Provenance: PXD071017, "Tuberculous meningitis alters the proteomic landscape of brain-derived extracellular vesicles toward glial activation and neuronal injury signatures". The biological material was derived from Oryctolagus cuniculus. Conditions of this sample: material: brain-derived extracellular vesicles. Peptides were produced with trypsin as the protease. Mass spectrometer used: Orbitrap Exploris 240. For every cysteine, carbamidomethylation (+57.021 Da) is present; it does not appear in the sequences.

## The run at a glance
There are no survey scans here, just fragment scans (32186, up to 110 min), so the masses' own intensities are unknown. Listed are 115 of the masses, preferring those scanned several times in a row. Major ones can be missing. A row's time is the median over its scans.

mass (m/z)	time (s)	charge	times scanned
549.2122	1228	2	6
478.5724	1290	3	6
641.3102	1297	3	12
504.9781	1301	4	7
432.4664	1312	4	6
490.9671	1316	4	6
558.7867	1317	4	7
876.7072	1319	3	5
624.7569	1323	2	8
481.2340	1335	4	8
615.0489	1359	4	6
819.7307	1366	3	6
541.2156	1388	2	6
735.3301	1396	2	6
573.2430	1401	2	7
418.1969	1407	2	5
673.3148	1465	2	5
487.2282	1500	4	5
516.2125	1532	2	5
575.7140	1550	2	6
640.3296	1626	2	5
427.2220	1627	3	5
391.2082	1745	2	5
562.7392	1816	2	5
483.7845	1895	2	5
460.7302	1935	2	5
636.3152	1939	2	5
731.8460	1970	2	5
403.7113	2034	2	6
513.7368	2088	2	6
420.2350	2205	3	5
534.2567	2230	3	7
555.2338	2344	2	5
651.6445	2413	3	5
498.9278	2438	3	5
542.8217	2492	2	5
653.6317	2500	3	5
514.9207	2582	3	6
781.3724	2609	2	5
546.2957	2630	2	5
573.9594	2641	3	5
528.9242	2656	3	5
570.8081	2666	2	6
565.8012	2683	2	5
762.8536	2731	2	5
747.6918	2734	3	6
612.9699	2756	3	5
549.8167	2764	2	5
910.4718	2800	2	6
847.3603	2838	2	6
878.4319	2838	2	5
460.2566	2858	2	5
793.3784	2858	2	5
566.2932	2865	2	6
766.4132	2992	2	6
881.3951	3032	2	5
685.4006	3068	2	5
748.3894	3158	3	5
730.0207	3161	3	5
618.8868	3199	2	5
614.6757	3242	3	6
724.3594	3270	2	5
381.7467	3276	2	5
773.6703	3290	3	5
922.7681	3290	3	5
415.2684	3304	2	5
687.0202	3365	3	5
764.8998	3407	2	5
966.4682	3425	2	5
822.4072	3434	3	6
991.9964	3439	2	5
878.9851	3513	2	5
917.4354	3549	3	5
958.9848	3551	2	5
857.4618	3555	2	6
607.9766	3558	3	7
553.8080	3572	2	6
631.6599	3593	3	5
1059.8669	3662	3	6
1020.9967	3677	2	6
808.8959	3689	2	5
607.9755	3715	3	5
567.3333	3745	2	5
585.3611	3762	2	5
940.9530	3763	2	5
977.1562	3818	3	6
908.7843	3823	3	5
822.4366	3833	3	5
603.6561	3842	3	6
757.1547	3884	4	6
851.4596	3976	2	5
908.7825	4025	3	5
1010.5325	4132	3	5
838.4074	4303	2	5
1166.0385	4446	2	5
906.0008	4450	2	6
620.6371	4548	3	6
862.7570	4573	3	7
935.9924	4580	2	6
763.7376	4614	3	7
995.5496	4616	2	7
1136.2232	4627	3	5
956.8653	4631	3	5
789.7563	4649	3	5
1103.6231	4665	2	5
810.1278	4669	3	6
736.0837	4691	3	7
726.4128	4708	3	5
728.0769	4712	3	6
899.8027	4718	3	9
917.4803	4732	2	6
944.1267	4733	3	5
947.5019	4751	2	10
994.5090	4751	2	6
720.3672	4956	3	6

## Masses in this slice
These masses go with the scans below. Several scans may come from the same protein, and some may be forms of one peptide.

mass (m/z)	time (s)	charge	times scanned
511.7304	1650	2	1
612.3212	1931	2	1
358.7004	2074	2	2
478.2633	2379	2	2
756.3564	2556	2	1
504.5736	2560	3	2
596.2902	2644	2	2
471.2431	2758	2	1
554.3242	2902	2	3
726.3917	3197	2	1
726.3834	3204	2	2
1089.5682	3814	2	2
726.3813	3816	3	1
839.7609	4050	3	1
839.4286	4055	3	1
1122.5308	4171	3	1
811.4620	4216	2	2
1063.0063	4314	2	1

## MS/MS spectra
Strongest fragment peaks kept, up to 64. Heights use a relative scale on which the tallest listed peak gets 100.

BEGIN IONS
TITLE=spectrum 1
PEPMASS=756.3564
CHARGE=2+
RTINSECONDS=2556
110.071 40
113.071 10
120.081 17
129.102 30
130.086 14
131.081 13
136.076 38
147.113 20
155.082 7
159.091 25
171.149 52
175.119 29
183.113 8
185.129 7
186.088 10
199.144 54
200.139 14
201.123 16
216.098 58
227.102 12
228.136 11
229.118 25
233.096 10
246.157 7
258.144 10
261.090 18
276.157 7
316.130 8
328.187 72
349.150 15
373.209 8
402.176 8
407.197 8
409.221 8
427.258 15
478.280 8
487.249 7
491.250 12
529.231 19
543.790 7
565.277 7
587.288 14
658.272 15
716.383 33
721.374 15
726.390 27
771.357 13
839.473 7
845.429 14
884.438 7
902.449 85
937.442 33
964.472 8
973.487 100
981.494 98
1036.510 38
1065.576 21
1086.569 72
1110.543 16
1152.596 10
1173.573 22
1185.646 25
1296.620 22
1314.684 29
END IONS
Fragment matches: y(1) +R at 175.119 | y(4) +GHC at 529.231 | y(5) +E at 658.272 | y(6) +L at 771.357 | y(7) +L at 884.438 | y(8) +P at 981.494 | y(8)^2 at 491.250 | y(9) +E at 1110.543 | y(10) +W at 1296.620 | b(2) +SQ at 216.098 | b(3) +W at 402.176 | y(8)-NH3 at 964.472 | imm(H) at 110.071 | imm(W) at 159.091
Sequence: SQWEPLLEGHCR (0.99)

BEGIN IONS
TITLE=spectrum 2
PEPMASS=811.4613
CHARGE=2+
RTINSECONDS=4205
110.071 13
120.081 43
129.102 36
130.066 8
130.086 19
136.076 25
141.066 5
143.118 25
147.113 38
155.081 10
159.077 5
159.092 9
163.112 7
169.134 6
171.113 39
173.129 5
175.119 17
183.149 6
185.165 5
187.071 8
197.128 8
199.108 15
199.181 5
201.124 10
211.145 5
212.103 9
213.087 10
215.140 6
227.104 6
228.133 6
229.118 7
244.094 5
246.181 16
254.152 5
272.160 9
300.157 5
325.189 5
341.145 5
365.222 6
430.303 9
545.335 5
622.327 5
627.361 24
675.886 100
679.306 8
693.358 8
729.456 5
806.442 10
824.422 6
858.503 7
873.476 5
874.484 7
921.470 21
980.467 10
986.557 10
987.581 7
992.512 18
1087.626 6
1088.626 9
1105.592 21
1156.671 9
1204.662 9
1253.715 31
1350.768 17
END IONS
Fragment matches: y(1) +K at 147.113 | y(2) +V at 246.181 | y(4) +AL at 430.303 | y(5) +D at 545.335 | y(7) +AI at 729.456 | y(8) +E at 858.503 | y(9) +Q at 986.557 | y(11) +GL at 1156.671 | y(12) +P at 1253.715 | y(12)^2 at 627.361 | y(13) +P at 1350.768 | y(13)^2 at 675.886 | b(2) +AV at 171.113 | b(3) +T at 272.160 | y(1)-H2O at 129.102 | y(1)-NH3 at 130.086 | b(3)-H2O at 254.152 | a(2) at 143.118 | int. PG at 155.081 | int. DA-CO at 159.077 | int. VT-CO at 173.129 | int. DA at 187.071 | int. TP at 199.108 | int. VT at 201.124 | int. ID at 229.118 | int. AID at 300.157 | int. PPGL at 365.222
Sequence: AVTPPGLQEAIDALVK (0.99)

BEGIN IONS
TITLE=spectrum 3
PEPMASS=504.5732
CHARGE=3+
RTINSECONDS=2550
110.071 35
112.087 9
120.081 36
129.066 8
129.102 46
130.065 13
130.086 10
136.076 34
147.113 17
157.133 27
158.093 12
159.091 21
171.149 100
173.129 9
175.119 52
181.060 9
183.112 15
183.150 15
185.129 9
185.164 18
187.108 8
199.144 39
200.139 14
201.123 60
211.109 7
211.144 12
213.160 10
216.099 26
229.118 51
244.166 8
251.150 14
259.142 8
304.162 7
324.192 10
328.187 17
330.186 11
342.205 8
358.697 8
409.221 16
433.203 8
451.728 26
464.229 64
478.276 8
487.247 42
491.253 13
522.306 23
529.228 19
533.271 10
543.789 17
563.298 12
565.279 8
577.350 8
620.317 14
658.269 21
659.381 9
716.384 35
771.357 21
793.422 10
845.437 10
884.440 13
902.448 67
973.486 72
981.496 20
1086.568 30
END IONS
Same neutral mass as scan 1, at another charge and at about the same time. The peaks in common include scan 1's b(2), y(1), y(4), y(5), y(6), y(7), y(8) and y(8)^2.
Fragment matches: y(1) +R at 175.119 | y(4) +GHC at 529.228 | y(5) +E at 658.269 | y(6) +L at 771.357 | y(7) +L at 884.440 | y(8) +P at 981.496 | y(8)^2 at 491.253 | b(2) +SQ at 216.099 | y(1)-NH3 at 158.093 | imm(H) at 110.071 | imm(R-NH3) at 112.087 | imm(W) at 159.091
Sequence: SQWEPLLEGHCR (0.99)

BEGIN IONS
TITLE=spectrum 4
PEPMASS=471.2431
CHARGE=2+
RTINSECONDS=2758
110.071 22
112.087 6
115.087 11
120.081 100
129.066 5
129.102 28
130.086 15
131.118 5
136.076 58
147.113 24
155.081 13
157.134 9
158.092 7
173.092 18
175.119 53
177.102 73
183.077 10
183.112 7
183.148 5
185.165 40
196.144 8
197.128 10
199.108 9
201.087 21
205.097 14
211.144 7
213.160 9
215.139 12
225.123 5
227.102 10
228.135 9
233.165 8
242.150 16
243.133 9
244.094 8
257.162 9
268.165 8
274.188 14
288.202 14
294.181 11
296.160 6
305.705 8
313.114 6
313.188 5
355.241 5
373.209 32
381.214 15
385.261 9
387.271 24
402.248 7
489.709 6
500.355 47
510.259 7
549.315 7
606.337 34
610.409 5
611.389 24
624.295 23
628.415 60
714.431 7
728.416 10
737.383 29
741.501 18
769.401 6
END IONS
Fragment matches: y(1) +K at 147.113 | y(2) +F at 294.181 | y(3) +S at 381.214 | y(4) +E at 510.259 | y(5) +N at 624.295 | y(6) +L at 737.383 | b(2) +GF at 205.097 | y(1)-H2O at 129.102 | y(1)-NH3 at 130.086 | a(2) at 177.102 | imm(F) at 120.081
Sequence: GFLNESFK (0.90)
Probable co-eluting peptide: EAIQLIVR (2+, m/z 471.29): y(1) at 175.119 | b(2) at 201.087 | y(2) at 274.188 | y(3) at 387.271 | y(4) at 500.355 | y(5) at 628.415 | y(6) at 741.501

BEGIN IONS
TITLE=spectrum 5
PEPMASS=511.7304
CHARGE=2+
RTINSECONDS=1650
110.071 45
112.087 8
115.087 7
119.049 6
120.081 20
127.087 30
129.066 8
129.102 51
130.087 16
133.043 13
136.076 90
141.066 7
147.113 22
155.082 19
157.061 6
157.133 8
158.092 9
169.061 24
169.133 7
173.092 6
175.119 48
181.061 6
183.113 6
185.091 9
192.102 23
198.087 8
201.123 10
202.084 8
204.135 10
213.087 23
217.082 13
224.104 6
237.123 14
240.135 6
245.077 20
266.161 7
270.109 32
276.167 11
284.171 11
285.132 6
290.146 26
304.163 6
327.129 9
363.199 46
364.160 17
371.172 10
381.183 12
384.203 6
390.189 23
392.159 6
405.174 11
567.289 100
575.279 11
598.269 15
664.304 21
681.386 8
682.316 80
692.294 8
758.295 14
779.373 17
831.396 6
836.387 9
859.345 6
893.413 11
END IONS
Fragment matches: y(1) +R at 175.119 | y(2) +T at 276.167 | y(3) +S at 363.199 | y(5) +GF at 567.289 | y(6) +D at 682.316 | y(7) +P at 779.373 | y(7)^2 at 390.189 | y(8) +G at 836.387 | y(9) +G at 893.413 | y(1)-NH3 at 158.092 | y(6)-H2O at 664.304 | y(7)-H2O^2 at 381.183 | b(2)-H2O at 169.061 | int. GPD at 270.109 | int. GGPD at 327.129 | imm(R-NH3) at 112.087 | imm(F) at 120.081
Sequence: EGGPDGFSTR (0.99)

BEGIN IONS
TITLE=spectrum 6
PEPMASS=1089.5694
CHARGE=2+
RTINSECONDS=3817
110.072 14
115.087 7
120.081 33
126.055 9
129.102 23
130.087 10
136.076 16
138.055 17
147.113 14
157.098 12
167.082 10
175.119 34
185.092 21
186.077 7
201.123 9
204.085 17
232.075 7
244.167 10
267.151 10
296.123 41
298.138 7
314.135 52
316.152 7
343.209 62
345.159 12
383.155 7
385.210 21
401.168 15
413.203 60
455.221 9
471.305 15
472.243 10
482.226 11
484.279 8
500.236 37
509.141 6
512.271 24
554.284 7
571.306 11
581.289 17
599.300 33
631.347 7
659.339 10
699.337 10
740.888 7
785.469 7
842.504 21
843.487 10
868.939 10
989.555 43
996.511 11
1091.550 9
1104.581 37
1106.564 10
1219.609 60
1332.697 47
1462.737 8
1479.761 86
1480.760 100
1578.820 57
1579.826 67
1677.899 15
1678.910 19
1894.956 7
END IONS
Fragment matches: y(1) +R at 175.119 | y(3) +PA at 343.209 | y(4) +K at 471.305 | y(7) +SNL at 785.469 | y(9) +FG at 989.555 | y(10) +D at 1104.581 | y(11) +D at 1219.609 | y(12) +L at 1332.697 | y(13) +F at 1479.761 | y(14) +V at 1578.820 | y(15) +V at 1677.899 | b(5) at 500.236 | b(6) +V at 599.300 | y(13)-NH3 at 1462.737 | b(5)-H2O at 482.226 | b(6)-H2O at 581.289 | a(5) at 472.243 | a(6) at 571.306 | int. SP-CO at 157.098 | int. SP-H2O at 167.082 | int. SP at 185.092 | int. PSE-H2O at 296.123 | int. SEV-H2O at 298.138 | int. PSE at 314.135 | int. SEV at 316.152 | int. SPSE at 401.168 | int. PSEV at 413.203 | int. PSEVV at 512.271 | int. PSEVVF at 659.339 | imm(F) at 120.081 | y(13) 13C at 1480.760 | y(14) 13C at 1579.826 | y(15) 13C at 1678.910
Sequence: VSPSEVVFLDDFGSNLKPAR isolated at M+1 (0.99)

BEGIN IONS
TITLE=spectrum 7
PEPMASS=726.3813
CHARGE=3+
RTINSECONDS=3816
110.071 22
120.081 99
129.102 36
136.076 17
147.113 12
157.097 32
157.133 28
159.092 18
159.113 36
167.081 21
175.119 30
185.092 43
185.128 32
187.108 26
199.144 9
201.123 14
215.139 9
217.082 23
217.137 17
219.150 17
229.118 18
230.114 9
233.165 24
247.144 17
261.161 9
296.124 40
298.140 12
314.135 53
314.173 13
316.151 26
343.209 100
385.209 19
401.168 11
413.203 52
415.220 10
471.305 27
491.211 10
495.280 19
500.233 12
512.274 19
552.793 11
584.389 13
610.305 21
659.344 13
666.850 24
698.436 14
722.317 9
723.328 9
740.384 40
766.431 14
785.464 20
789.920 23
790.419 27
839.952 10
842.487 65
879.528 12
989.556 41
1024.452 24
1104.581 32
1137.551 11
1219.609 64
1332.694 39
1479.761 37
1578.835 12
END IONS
Fragment matches: y(1) +R at 175.119 | y(3) +PA at 343.209 | y(4) +K at 471.305 | y(5) +L at 584.389 | y(6) +N at 698.436 | y(7) +S at 785.464 | y(8) +G at 842.487 | y(9) +F at 989.556 | y(9)^2 at 495.280 | y(10) +D at 1104.581 | y(10)^2 at 552.793 | y(11) +D at 1219.609 | y(11)^2 at 610.305 | y(12) +L at 1332.694 | y(12)^2 at 666.850 | y(13) +F at 1479.761 | y(13)^2 at 740.384 | y(14) +V at 1578.835 | y(14)^2 at 789.920 | b(2) +VS at 187.108 | b(5) +PSE at 500.233 | a(2) at 159.113 | int. SP-CO at 157.097 | int. SP-H2O at 167.081 | int. SP at 185.092 | int. VV at 199.144 | int. EV-CO at 201.123 | int. SE at 217.082 | int. VF-CO at 219.150 | int. EV at 229.118 | int. FL-CO at 233.165 | int. VF at 247.144 | int. FL at 261.161 | int. PSE-H2O at 296.124 | int. SEV-H2O at 298.140 | int. PSE at 314.135 | int. SEV at 316.151 | int. SPSE at 401.168 | int. PSEV at 413.203 | int. SEVV at 415.220 | int. FLDD at 491.211 | int. PSEVV at 512.274 | int. PSEVVF at 659.344 | imm(F) at 120.081 | y(14)^2 13C at 790.419
Sequence: VSPSEVVFLDDFGSNLKPAR (0.99)

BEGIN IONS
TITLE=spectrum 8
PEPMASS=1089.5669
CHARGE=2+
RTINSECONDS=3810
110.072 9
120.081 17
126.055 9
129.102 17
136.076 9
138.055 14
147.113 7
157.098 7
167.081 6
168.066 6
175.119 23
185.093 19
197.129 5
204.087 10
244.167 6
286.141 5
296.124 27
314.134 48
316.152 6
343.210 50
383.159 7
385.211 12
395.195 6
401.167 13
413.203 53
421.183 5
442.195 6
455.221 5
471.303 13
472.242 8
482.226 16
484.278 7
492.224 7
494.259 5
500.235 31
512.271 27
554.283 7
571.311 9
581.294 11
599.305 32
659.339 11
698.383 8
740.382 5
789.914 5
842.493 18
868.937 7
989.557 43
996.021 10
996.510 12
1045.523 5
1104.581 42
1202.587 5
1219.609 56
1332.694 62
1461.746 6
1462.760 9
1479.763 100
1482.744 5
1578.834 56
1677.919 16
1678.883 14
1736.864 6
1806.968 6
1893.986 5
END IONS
Fragment matches: y(1) +R at 175.119 | y(3) +PA at 343.210 | y(4) +K at 471.303 | y(8) at 842.493 | y(9) +F at 989.557 | y(10) +D at 1104.581 | y(11) +D at 1219.609 | y(12) +L at 1332.694 | y(13) +F at 1479.763 | y(13)^2 at 740.382 | y(14) +V at 1578.834 | y(14)^2 at 789.914 | y(15) +V at 1677.919 | y(17) +SE at 1893.986 | y(18)^2 +P at 996.021 | b(5) at 500.235 | b(6) +V at 599.305 | b(7) +V at 698.383 | y(11)-NH3 at 1202.587 | y(13)-H2O at 1461.746 | b(5)-H2O at 482.226 | b(6)-H2O at 581.294 | a(5) at 472.242 | a(6) at 571.311 | int. SP-CO at 157.098 | int. SP-H2O at 167.081 | int. SP at 185.093 | int. PSE-H2O at 296.124 | int. PSE at 314.134 | int. SEV at 316.152 | int. SPSE at 401.167 | int. PSEV at 413.203 | int. PSEVV at 512.271 | int. PSEVVF at 659.339 | imm(F) at 120.081 | y(13)-H2O 13C at 1462.760
Sequence: VSPSEVVFLDDFGSNLKPAR isolated at M+1 (0.99)

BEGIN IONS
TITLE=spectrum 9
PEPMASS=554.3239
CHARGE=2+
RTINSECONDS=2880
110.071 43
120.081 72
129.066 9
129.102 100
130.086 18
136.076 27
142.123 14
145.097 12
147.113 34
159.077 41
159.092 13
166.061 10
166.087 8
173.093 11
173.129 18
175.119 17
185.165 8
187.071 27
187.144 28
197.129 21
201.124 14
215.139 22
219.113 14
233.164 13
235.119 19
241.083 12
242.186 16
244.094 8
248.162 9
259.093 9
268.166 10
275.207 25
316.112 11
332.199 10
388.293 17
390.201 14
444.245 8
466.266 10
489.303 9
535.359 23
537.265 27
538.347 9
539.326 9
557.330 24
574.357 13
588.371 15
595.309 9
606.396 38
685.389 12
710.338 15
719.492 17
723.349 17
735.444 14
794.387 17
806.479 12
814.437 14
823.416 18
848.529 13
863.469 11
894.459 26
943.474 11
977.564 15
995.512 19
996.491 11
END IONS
Fragment matches: y(1) +K at 147.113 | y(2) +T at 248.162 | y(4) +QL at 489.303 | y(5) +V at 588.371 | y(6) +F at 735.444 | y(7) +A at 806.479 | b(2) +LS at 201.124 | y(1)-H2O at 129.102 | y(1)-NH3 at 130.086 | a(2) at 173.129 | imm(F) at 120.081
Sequence: LSTAFVQLTK (0.99)
Probable co-eluting peptide: KVESLQEEIAFLKK (3+, m/z 554.65): y(2) at 275.207 | y(3) at 388.293 | b(4) at 444.245 | y(4) at 535.359 | b(5) at 557.330 | y(5) at 606.396 | b(6) at 685.389 | b(7) at 814.437 | y(7) at 848.529 | b(8) at 943.474 | y(8) at 977.564

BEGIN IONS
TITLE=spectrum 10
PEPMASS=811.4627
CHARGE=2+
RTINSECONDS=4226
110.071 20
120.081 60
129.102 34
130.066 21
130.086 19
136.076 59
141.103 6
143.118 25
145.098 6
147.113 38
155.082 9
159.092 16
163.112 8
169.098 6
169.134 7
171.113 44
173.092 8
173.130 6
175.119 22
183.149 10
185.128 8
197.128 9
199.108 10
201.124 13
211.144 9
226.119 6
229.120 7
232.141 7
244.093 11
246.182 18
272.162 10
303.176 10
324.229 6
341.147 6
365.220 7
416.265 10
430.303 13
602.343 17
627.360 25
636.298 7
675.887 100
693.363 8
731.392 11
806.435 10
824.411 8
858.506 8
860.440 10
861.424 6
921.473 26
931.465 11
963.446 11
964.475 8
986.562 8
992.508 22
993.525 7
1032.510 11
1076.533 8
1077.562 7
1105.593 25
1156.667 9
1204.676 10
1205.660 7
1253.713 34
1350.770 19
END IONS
The same precursor as scan 2 and at about the same time. Recurring here: scan 2's y(4), y(8), y(9), y(11), y(12), y(12)^2, y(13) and y(13)^2.
Fragment matches: y(1) +K at 147.113 | y(2) +V at 246.182 | y(4) +AL at 430.303 | y(8) at 858.506 | y(9) +Q at 986.562 | y(11) +GL at 1156.667 | y(12) +P at 1253.713 | y(12)^2 at 627.360 | y(13) +P at 1350.770 | y(13)^2 at 675.887 | b(2) +AV at 171.113 | b(3) +T at 272.162 | y(1)-H2O at 129.102 | y(1)-NH3 at 130.086 | a(2) at 143.118 | int. PPGL at 365.220
Sequence: AVTPPGLQEAIDALVK (0.99)

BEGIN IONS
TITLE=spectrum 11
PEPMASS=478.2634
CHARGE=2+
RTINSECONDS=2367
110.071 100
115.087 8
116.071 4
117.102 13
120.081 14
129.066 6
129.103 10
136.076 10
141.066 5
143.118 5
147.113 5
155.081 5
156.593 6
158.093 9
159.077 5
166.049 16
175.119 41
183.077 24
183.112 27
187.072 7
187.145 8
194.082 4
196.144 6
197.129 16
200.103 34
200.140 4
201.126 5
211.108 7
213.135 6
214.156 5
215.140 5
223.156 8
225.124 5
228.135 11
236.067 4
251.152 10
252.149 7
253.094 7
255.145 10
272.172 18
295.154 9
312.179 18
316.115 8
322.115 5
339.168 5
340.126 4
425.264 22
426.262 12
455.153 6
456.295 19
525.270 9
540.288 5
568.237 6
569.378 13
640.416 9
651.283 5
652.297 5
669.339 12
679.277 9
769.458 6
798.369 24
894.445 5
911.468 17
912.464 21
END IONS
Fragment matches: y(1) +R at 175.119 | y(2) +P at 272.172 | y(4) +AL at 456.295 | y(5) +L at 569.378 | y(6) +A at 640.416 | y(7) +E at 769.458 | b(2) +AD at 187.072 | b(3) +E at 316.115 | y(1)-NH3 at 158.093 | y(2)-NH3 at 255.145 | a(2) at 159.077
Sequence: ADEALALPR (0.99)

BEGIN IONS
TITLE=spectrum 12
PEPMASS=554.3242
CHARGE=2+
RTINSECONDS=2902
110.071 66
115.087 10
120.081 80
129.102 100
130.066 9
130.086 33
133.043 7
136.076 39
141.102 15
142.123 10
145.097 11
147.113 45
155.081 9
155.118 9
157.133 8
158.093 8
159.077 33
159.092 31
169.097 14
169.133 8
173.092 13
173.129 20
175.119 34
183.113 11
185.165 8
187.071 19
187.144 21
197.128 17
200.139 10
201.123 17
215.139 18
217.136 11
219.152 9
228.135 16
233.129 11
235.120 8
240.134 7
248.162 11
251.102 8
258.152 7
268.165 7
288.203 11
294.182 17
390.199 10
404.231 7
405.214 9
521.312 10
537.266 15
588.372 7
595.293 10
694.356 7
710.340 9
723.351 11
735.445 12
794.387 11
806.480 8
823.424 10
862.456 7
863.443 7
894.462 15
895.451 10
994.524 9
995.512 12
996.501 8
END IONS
Same precursor as scan 9 and at about the same time. The peaks in common include scan 9's b(2), y(1), y(2), y(5), y(6) and y(7).
Fragment matches: y(1) +K at 147.113 | y(2) +T at 248.162 | y(5) +VQL at 588.372 | y(6) +F at 735.445 | y(7) +A at 806.480 | b(2) +LS at 201.123 | y(1)-H2O at 129.102 | y(1)-NH3 at 130.086 | b(2)-H2O at 183.113 | a(2) at 173.129 | imm(F) at 120.081
Sequence: LSTAFVQLTK (0.99)
Probable co-eluting peptide: ITALDEFATK (2+, m/z 554.80): b(2) at 215.139 | y(6) at 710.340 | y(7) at 823.424 | y(8) at 894.462 | y(9) at 995.512

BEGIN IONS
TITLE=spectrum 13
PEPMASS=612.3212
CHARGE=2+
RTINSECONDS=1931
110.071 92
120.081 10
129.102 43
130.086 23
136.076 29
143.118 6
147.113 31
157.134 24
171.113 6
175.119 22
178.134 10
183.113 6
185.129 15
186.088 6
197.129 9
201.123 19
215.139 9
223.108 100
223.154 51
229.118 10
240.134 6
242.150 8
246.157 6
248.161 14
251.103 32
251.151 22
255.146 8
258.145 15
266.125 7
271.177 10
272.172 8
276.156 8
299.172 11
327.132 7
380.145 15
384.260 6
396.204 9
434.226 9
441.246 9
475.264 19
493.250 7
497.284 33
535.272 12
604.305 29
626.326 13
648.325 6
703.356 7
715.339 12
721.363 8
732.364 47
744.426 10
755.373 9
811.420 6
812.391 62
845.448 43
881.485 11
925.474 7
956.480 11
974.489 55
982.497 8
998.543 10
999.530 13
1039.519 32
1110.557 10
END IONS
Fragment matches: y(1) +R at 175.119 | y(2) +P at 272.172 | y(4) +PQ at 497.284 | y(5) +E at 626.326 | y(6) +E at 755.373 | y(7) +G at 812.391 | y(8) +I at 925.474 | y(9) +G at 982.497 | y(10) +G at 1039.519 | y(11) +A at 1110.557 | b(2) +LA at 185.129 | b(3) +G at 242.150 | b(4) +G at 299.172 | y(2)-NH3 at 255.146 | a(2) at 157.134 | a(4) at 271.177 | int. AGG at 186.088
Sequence: LAGGIGEEPQPR (0.99)

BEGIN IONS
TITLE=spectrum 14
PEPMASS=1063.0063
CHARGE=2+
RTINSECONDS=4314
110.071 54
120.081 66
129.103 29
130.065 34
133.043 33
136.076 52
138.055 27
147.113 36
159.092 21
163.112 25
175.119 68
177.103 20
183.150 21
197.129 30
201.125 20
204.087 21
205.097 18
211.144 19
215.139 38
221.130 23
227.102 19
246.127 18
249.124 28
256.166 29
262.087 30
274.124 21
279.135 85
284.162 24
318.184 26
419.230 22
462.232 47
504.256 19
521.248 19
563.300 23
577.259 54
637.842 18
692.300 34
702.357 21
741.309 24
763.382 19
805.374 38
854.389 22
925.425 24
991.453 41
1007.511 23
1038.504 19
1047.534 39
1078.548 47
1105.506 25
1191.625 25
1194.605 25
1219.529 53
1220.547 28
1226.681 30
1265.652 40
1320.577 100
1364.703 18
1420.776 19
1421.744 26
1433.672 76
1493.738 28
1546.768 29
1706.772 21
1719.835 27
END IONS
Fragment matches: y(1) +R at 175.119 | y(4) +SAE at 462.232 | y(5) +D at 577.259 | y(7) +LD at 805.374 | y(8) +W at 991.453 | y(9) +N at 1105.506 | y(10) +N at 1219.529 | y(11) +T at 1320.577 | y(12) +L at 1433.672 | y(13) +I at 1546.768 | y(14) +C at 1706.772 | b(2) +GF at 205.097 | b(3) +I at 318.184 | b(4) +T at 419.230 | a(2) at 177.103 | imm(F) at 120.081 | imm(C(cam)) at 133.043 | imm(W) at 159.092
Sequence: GFITCILTNNWLDDSAER (0.99)
Probable co-eluting peptide: LLGIHCQNAALTEMCLVAFGNLAELESSK (3+, m/z 1063.86): y(1) at 147.113 | y(7) at 763.382 | b(9) at 1007.511 | y(10) at 1047.534 | b(10) at 1078.548 | y(11) at 1194.605 | y(13) at 1364.703

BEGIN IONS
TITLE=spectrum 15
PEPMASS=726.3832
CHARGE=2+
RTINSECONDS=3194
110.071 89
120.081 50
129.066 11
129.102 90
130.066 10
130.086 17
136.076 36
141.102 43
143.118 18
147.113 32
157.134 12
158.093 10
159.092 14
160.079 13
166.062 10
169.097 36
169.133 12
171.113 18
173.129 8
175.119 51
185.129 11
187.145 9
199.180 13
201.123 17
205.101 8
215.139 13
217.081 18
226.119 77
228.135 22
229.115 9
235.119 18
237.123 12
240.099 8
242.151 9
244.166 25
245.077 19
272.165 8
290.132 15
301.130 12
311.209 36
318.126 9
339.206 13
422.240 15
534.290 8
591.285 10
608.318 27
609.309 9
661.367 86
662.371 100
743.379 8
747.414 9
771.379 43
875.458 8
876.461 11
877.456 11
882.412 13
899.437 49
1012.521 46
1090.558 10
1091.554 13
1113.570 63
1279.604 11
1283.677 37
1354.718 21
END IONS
Fragment matches: y(1) +R at 175.119 | y(6) at 608.318 | y(7) +Y at 771.379 | y(8) +Q at 899.437 | y(9) +L at 1012.521 | y(10) +T at 1113.570 | y(12) +GL at 1283.677 | y(13) +A at 1354.718 | b(2) +PA at 169.097 | b(3) +G at 226.119 | b(4) +L at 339.206 | y(1)-NH3 at 158.093 | y(6)-NH3 at 591.285 | y(8)-NH3 at 882.412 | b(5)-H2O at 422.240 | a(2) at 141.102 | a(4) at 311.209 | int. AG at 129.066 | int. GL-CO at 143.118 | int. GL at 171.113 | int. LT-CO at 187.145 | int. LT at 215.139 | int. LQ at 242.151 | imm(F) at 120.081 | imm(Y) at 136.076
Sequence: PAGLTLQYGTAGFR (0.99)

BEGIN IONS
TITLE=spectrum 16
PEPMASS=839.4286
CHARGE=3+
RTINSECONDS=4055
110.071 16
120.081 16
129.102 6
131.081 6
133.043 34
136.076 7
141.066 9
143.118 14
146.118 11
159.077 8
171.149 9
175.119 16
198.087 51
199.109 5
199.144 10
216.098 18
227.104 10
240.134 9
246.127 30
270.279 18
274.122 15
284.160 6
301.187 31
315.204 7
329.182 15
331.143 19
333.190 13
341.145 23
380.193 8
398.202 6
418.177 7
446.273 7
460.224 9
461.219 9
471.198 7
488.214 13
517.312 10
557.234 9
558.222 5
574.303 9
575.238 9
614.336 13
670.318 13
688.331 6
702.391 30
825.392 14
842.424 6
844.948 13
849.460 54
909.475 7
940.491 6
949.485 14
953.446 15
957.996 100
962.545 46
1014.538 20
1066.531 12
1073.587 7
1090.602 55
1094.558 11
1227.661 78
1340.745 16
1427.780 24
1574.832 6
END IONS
Fragment matches: y(1) +R at 175.119 | y(3) +SA at 333.190 | y(4) +I at 446.273 | y(5) +A at 517.312 | y(7) +GQ at 702.391 | y(8) +F at 849.460 | y(9) +I at 962.545 | y(10) +Q at 1090.602 | y(11) +H at 1227.661 | y(11)^2 at 614.336 | y(12) +I at 1340.745 | y(13) +S at 1427.780 | y(15)^2 +NF at 844.948 | y(16)^2 +E at 909.475 | y(17)^2 +P at 957.996 | y(18)^2 +L at 1014.538 | y(19)^2 +C at 1094.558 | b(2) +AS at 159.077 | b(3) +G at 216.098 | b(4) +L at 329.182 | y(17)-NH3^2 at 949.485 | b(2)-H2O at 141.066 | b(3)-H2O at 198.087 | b(5)-H2O at 471.198 | a(2) at 131.081 | a(4) at 301.187 | int. PE-CO at 199.109 | int. PE at 227.104 | int. LC-CO at 246.127 | int. LC at 274.122 | int. GLC at 331.143 | int. PEN at 341.145 | int. SGLC at 418.177 | int. PENF at 488.214 | int. PENFSI at 688.331 | imm(H) at 110.071 | imm(F) at 120.081 | imm(C(cam)) at 133.043
Sequence: ASGLCLPENFSIHQIFGQAISAR (0.99)

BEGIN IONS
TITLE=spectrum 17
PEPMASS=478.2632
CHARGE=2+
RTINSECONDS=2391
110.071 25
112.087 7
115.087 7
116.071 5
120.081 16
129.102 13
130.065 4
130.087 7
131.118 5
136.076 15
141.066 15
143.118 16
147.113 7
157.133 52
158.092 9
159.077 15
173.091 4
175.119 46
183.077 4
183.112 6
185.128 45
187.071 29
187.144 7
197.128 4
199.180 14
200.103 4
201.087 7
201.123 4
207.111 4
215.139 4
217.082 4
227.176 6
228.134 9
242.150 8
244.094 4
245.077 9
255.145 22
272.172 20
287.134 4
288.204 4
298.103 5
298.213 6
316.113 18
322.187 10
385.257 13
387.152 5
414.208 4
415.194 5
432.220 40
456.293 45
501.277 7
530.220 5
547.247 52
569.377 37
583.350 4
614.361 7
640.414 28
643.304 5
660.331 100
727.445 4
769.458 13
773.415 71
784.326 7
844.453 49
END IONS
The same precursor as scan 11 and at about the same time. Shared peaks include scan 11's b(2), b(3), y(1), y(2), y(4), y(5), y(6) and y(7).
Fragment matches: y(1) +R at 175.119 | y(2) +P at 272.172 | y(3) +L at 385.257 | y(4) +A at 456.293 | y(5) +L at 569.377 | y(6) +A at 640.414 | y(7) +E at 769.458 | b(2) +AD at 187.071 | b(3) +E at 316.113 | b(4) +A at 387.152 | y(1)-NH3 at 158.092 | y(2)-NH3 at 255.145 | b(3)-H2O at 298.103 | a(2) at 159.077 | int. LAL at 298.213 | imm(R-NH3) at 112.087
Sequence: ADEALALPR (0.99)

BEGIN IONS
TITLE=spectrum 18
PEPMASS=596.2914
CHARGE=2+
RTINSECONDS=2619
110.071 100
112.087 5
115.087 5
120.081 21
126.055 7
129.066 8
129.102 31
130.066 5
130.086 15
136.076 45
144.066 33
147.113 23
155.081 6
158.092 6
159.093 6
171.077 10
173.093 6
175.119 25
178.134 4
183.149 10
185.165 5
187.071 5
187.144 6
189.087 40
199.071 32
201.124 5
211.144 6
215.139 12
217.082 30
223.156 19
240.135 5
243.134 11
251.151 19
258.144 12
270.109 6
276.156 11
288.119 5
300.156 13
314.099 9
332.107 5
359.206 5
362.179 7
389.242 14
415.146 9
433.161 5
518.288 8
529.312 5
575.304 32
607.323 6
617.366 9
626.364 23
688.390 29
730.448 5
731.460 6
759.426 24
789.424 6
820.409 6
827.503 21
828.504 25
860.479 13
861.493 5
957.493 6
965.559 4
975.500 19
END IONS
Fragment matches: y(1) +K at 147.113 | y(2) +E at 276.156 | y(3) +L at 389.242 | y(4) +E at 518.288 | y(5) +G at 575.304 | y(6) +L at 688.390 | y(7) +A at 759.426 | y(8) +T at 860.479 | y(9) +D at 975.500 | b(2) +DT at 217.082 | b(3) +D at 332.107 | b(4) +T at 433.161 | y(1)-H2O at 129.102 | y(1)-NH3 at 130.086 | y(2)-H2O at 258.144 | y(9)-H2O at 957.493 | b(2)-H2O at 199.071 | b(3)-H2O at 314.099 | b(4)-H2O at 415.146 | a(2) at 189.087 | int. DTA-H2O at 270.109 | int. DTA at 288.119 | int. LGE at 300.156
Sequence: DTDTALGELEK (0.99)
Probable co-eluting peptide: HLEINPDHPIVETLR (3+, m/z 594.99): y(1) at 175.119 | b(2) at 251.151 | b(5) at 607.323 | y(5) at 617.366 | y(6) at 730.448 | y(7) at 827.503

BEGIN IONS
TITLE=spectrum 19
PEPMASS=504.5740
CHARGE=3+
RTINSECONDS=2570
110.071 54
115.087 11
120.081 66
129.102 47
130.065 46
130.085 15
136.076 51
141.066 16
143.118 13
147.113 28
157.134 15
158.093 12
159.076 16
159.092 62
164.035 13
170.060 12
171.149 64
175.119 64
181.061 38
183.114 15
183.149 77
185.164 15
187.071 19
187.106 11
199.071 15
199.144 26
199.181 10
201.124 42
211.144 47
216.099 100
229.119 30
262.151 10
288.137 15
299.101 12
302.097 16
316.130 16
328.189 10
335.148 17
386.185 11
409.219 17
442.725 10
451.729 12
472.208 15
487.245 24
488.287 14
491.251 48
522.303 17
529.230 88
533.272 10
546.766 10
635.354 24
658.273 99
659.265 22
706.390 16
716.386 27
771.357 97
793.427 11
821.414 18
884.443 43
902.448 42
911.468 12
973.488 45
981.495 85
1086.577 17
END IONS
Same neutral mass as scan 1, at another charge and at about the same time. Shared peaks include scan 1's b(2), y(1), y(4), y(5), y(6), y(7), y(8) and y(8)^2.
Fragment matches: y(1) +R at 175.119 | y(2) +C at 335.148 | y(3) +H at 472.208 | y(4) +G at 529.230 | y(5) +E at 658.273 | y(6) +L at 771.357 | y(6)^2 at 386.185 | y(7) +L at 884.443 | y(7)^2 at 442.725 | y(8) +P at 981.495 | y(8)^2 at 491.251 | b(2) +SQ at 216.099 | y(1)-NH3 at 158.093 | y(9)-H2O^2 at 546.766 | b(2)-NH3 at 199.071 | int. PL-CO at 183.149 | int. PL at 211.144 | int. WE-CO at 288.137 | int. WE at 316.130 | imm(H) at 110.071 | imm(W) at 159.092
Sequence: SQWEPLLEGHCR (0.99)
Probable co-eluting peptide: ADDAFEALR (2+, m/z 504.24): b(2) at 187.071 | b(3) at 302.097 | y(4) at 488.287 | y(5) at 635.354 | y(6) at 706.390 | y(7) at 821.414

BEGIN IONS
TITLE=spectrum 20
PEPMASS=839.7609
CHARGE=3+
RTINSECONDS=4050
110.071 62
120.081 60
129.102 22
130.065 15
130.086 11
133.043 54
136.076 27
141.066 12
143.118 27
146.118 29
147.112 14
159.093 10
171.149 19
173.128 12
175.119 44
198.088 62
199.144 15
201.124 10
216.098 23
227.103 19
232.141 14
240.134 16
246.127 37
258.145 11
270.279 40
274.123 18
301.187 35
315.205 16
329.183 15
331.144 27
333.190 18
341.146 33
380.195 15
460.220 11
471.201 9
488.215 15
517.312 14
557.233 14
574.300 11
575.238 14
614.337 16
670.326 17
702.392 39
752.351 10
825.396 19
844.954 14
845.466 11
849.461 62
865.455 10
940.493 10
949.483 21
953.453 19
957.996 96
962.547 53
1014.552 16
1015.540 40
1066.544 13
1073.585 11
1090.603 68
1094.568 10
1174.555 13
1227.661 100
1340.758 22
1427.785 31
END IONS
Fragment matches: y(1) +R at 175.119 | y(3) +SA at 333.190 | y(5) +AI at 517.312 | y(7) +GQ at 702.392 | y(8) +F at 849.461 | y(9) +I at 962.547 | y(10) +Q at 1090.603 | y(11) +H at 1227.661 | y(11)^2 at 614.337 | y(12) +I at 1340.758 | y(13) +S at 1427.785 | y(15)^2 +NF at 844.954 | y(17)^2 +PE at 957.996 | y(18)^2 +L at 1014.552 | y(19)^2 +C at 1094.568 | b(3) +ASG at 216.098 | b(4) +L at 329.183 | y(10)-NH3 at 1073.585 | y(17)-NH3^2 at 949.483 | b(2)-H2O at 141.066 | b(3)-H2O at 198.088 | b(5)-H2O at 471.201 | b(15)-H2O^2 at 825.396 | a(4) at 301.187 | int. SI-CO at 173.128 | int. SI at 201.124 | int. PE at 227.103 | int. SGL-H2O at 240.134 | int. LC-CO at 246.127 | int. SGL at 258.145 | int. LC at 274.123 | int. GLC at 331.144 | int. PEN at 341.146 | int. PENF at 488.215 | imm(H) at 110.071 | imm(F) at 120.081 | imm(C(cam)) at 133.043
Sequence: ASGLCLPENFSIHQIFGQAISAR isolated at M+1 (0.99)

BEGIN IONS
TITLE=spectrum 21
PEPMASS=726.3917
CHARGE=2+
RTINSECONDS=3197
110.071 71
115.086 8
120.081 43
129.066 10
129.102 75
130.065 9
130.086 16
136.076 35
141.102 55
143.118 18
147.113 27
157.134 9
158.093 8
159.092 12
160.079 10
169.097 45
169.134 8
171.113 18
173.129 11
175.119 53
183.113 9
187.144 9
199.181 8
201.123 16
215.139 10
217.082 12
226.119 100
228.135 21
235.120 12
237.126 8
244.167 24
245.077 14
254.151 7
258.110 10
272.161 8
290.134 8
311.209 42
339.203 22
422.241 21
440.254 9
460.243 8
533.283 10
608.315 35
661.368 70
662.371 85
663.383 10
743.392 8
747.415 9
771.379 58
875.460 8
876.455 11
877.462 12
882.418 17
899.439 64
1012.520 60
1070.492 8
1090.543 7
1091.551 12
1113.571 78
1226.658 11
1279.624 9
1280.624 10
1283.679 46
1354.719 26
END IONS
The same precursor as scan 15 and at about the same time. Shared peaks include that scan's y(1), y(6), y(7), y(8), y(9), y(10), y(12) and y(13).
Fragment matches: y(1) +R at 175.119 | y(6) at 608.315 | y(7) +Y at 771.379 | y(8) +Q at 899.439 | y(9) +L at 1012.520 | y(10) +T at 1113.571 | y(11) +L at 1226.658 | y(12) +G at 1283.679 | y(13) +A at 1354.719 | b(2) +PA at 169.097 | b(3) +G at 226.119 | b(4) +L at 339.203 | b(5) +T at 440.254 | y(1)-NH3 at 158.093 | y(5)-H2O at 533.283 | y(8)-NH3 at 882.418 | b(5)-H2O at 422.241 | b(7)-H2O at 663.383 | a(2) at 141.102 | a(4) at 311.209 | int. AG at 129.066 | int. GL-CO at 143.118 | int. GL at 171.113 | int. LT-CO at 187.144 | int. LT at 215.139 | int. GLT-H2O at 254.151 | int. GLT at 272.161 | imm(F) at 120.081 | imm(Y) at 136.076
Sequence: PAGLTLQYGTAGFR (0.90)

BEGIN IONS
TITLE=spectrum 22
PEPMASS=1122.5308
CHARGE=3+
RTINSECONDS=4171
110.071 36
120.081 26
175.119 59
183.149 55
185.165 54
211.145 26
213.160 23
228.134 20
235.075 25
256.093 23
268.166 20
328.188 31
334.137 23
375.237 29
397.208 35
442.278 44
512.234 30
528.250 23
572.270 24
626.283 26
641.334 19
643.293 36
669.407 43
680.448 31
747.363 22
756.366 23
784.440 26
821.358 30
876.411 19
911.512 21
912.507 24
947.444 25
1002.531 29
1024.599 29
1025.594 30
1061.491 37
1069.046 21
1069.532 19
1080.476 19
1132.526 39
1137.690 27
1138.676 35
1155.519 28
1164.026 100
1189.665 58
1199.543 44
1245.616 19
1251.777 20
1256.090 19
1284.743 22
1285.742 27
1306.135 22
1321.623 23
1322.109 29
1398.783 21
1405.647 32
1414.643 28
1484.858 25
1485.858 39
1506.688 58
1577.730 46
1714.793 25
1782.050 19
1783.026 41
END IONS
Fragment matches: y(1) +R at 175.119 | y(3) +VT at 375.237 | y(6) +EQD at 747.363 | y(7) +E at 876.411 | y(8) +A at 947.444 | y(9) +N at 1061.491 | y(10) +A at 1132.526 | y(11) +L at 1245.616 | y(12) +C at 1405.647 | y(13) +T at 1506.688 | y(14) +A at 1577.730 | y(15) +H at 1714.793 | y(20)^2 at 1164.026 | y(21)^2 +A at 1199.543 | y(22)^2 +L at 1256.090 | y(23)^2 +M at 1321.623 | y(25)^2 +GE at 1414.643 | b(2) +LV at 213.160 | b(3) +D at 328.188 | y(20)-NH3^2 at 1155.519 | a(2) at 185.165 | int. PL-CO at 183.149 | int. PL at 211.145 | int. PLG at 268.166 | int. PLGE at 397.208 | int. PLGEM at 528.250 | int. PLGEML at 641.334 | imm(H) at 110.071
Sequence: LVDPLGEMLAPAWEEHATCLANAEEQDVTR (0.99)

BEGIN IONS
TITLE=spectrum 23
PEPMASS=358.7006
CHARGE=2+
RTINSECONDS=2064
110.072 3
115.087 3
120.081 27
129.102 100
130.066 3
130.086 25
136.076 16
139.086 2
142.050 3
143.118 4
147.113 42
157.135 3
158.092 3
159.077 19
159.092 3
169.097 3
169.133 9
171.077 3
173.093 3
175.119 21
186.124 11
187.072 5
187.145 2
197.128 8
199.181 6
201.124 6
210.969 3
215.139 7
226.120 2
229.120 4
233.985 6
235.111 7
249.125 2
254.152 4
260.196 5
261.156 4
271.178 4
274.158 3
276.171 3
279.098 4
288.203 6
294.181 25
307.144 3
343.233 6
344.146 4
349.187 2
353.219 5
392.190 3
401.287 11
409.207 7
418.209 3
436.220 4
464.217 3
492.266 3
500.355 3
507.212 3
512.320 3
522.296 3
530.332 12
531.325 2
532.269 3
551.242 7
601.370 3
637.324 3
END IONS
Fragment matches: none
Sequence: no reliable match
Part of the spectrum fits: SGKYDLDFK (3+, m/z 358.18): y(1) at 147.113 | y(2) at 294.181 | y(3) at 409.207 | b(4) at 436.220 | y(4) at 522.296 | b(5) at 551.242 | y(5) at 637.324

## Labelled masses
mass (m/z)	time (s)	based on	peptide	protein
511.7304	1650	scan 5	EGGPDGFSTR	ADAM2
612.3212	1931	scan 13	LAGGIGEEPQPR	PGM3
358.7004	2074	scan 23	unassigned	-
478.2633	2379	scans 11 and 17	ADEALALPR	ADAM2
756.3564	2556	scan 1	SQWEPLLEGHCR	ADAM2
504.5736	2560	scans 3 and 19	SQWEPLLEGHCR	ADAM2
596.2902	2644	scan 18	DTDTALGELEK	ADAM2
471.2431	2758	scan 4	GFLNESFK	ADAM2
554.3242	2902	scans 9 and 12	LSTAFVQLTK	PGM3
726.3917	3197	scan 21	PAGLTLQYGTAGFR	PGM3
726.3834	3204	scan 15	PAGLTLQYGTAGFR	PGM3
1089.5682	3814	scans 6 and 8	VSPSEVVFLDDFGSNLKPAR isolated at M+1	ADAM2
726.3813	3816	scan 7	VSPSEVVFLDDFGSNLKPAR	ADAM2
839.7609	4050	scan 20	ASGLCLPENFSIHQIFGQAISAR isolated at M+1	ADAM2
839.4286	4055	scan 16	ASGLCLPENFSIHQIFGQAISAR	ADAM2
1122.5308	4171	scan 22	LVDPLGEMLAPAWEEHATCLANAEEQDVTR	PGM3
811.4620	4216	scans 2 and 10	AVTPPGLQEAIDALVK	PGM3
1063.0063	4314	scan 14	GFITCILTNNWLDDSAER	ADAM2

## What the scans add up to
- Scans 1, 3, 4, 5, 6, 7, 8, 11, 14, 16, 17, 18, 19 and 20: 8 peptides of Bifunctional epoxide hydrolase 2 (ADAM2, G1SQM2). These scans cover residues 26-52, 61-72, 77-99, 116-133, 175-194 and 205-215 of its 611 residues.
- Scans 2, 9, 10, 12, 13, 15, 21 and 22: 5 peptides of Phosphoacetylglucosamine mutase (PGM3, G1T004). These scans cover residues 16-29, 75-104, 187-196, 471-486 and 530-541 of its 542 residues.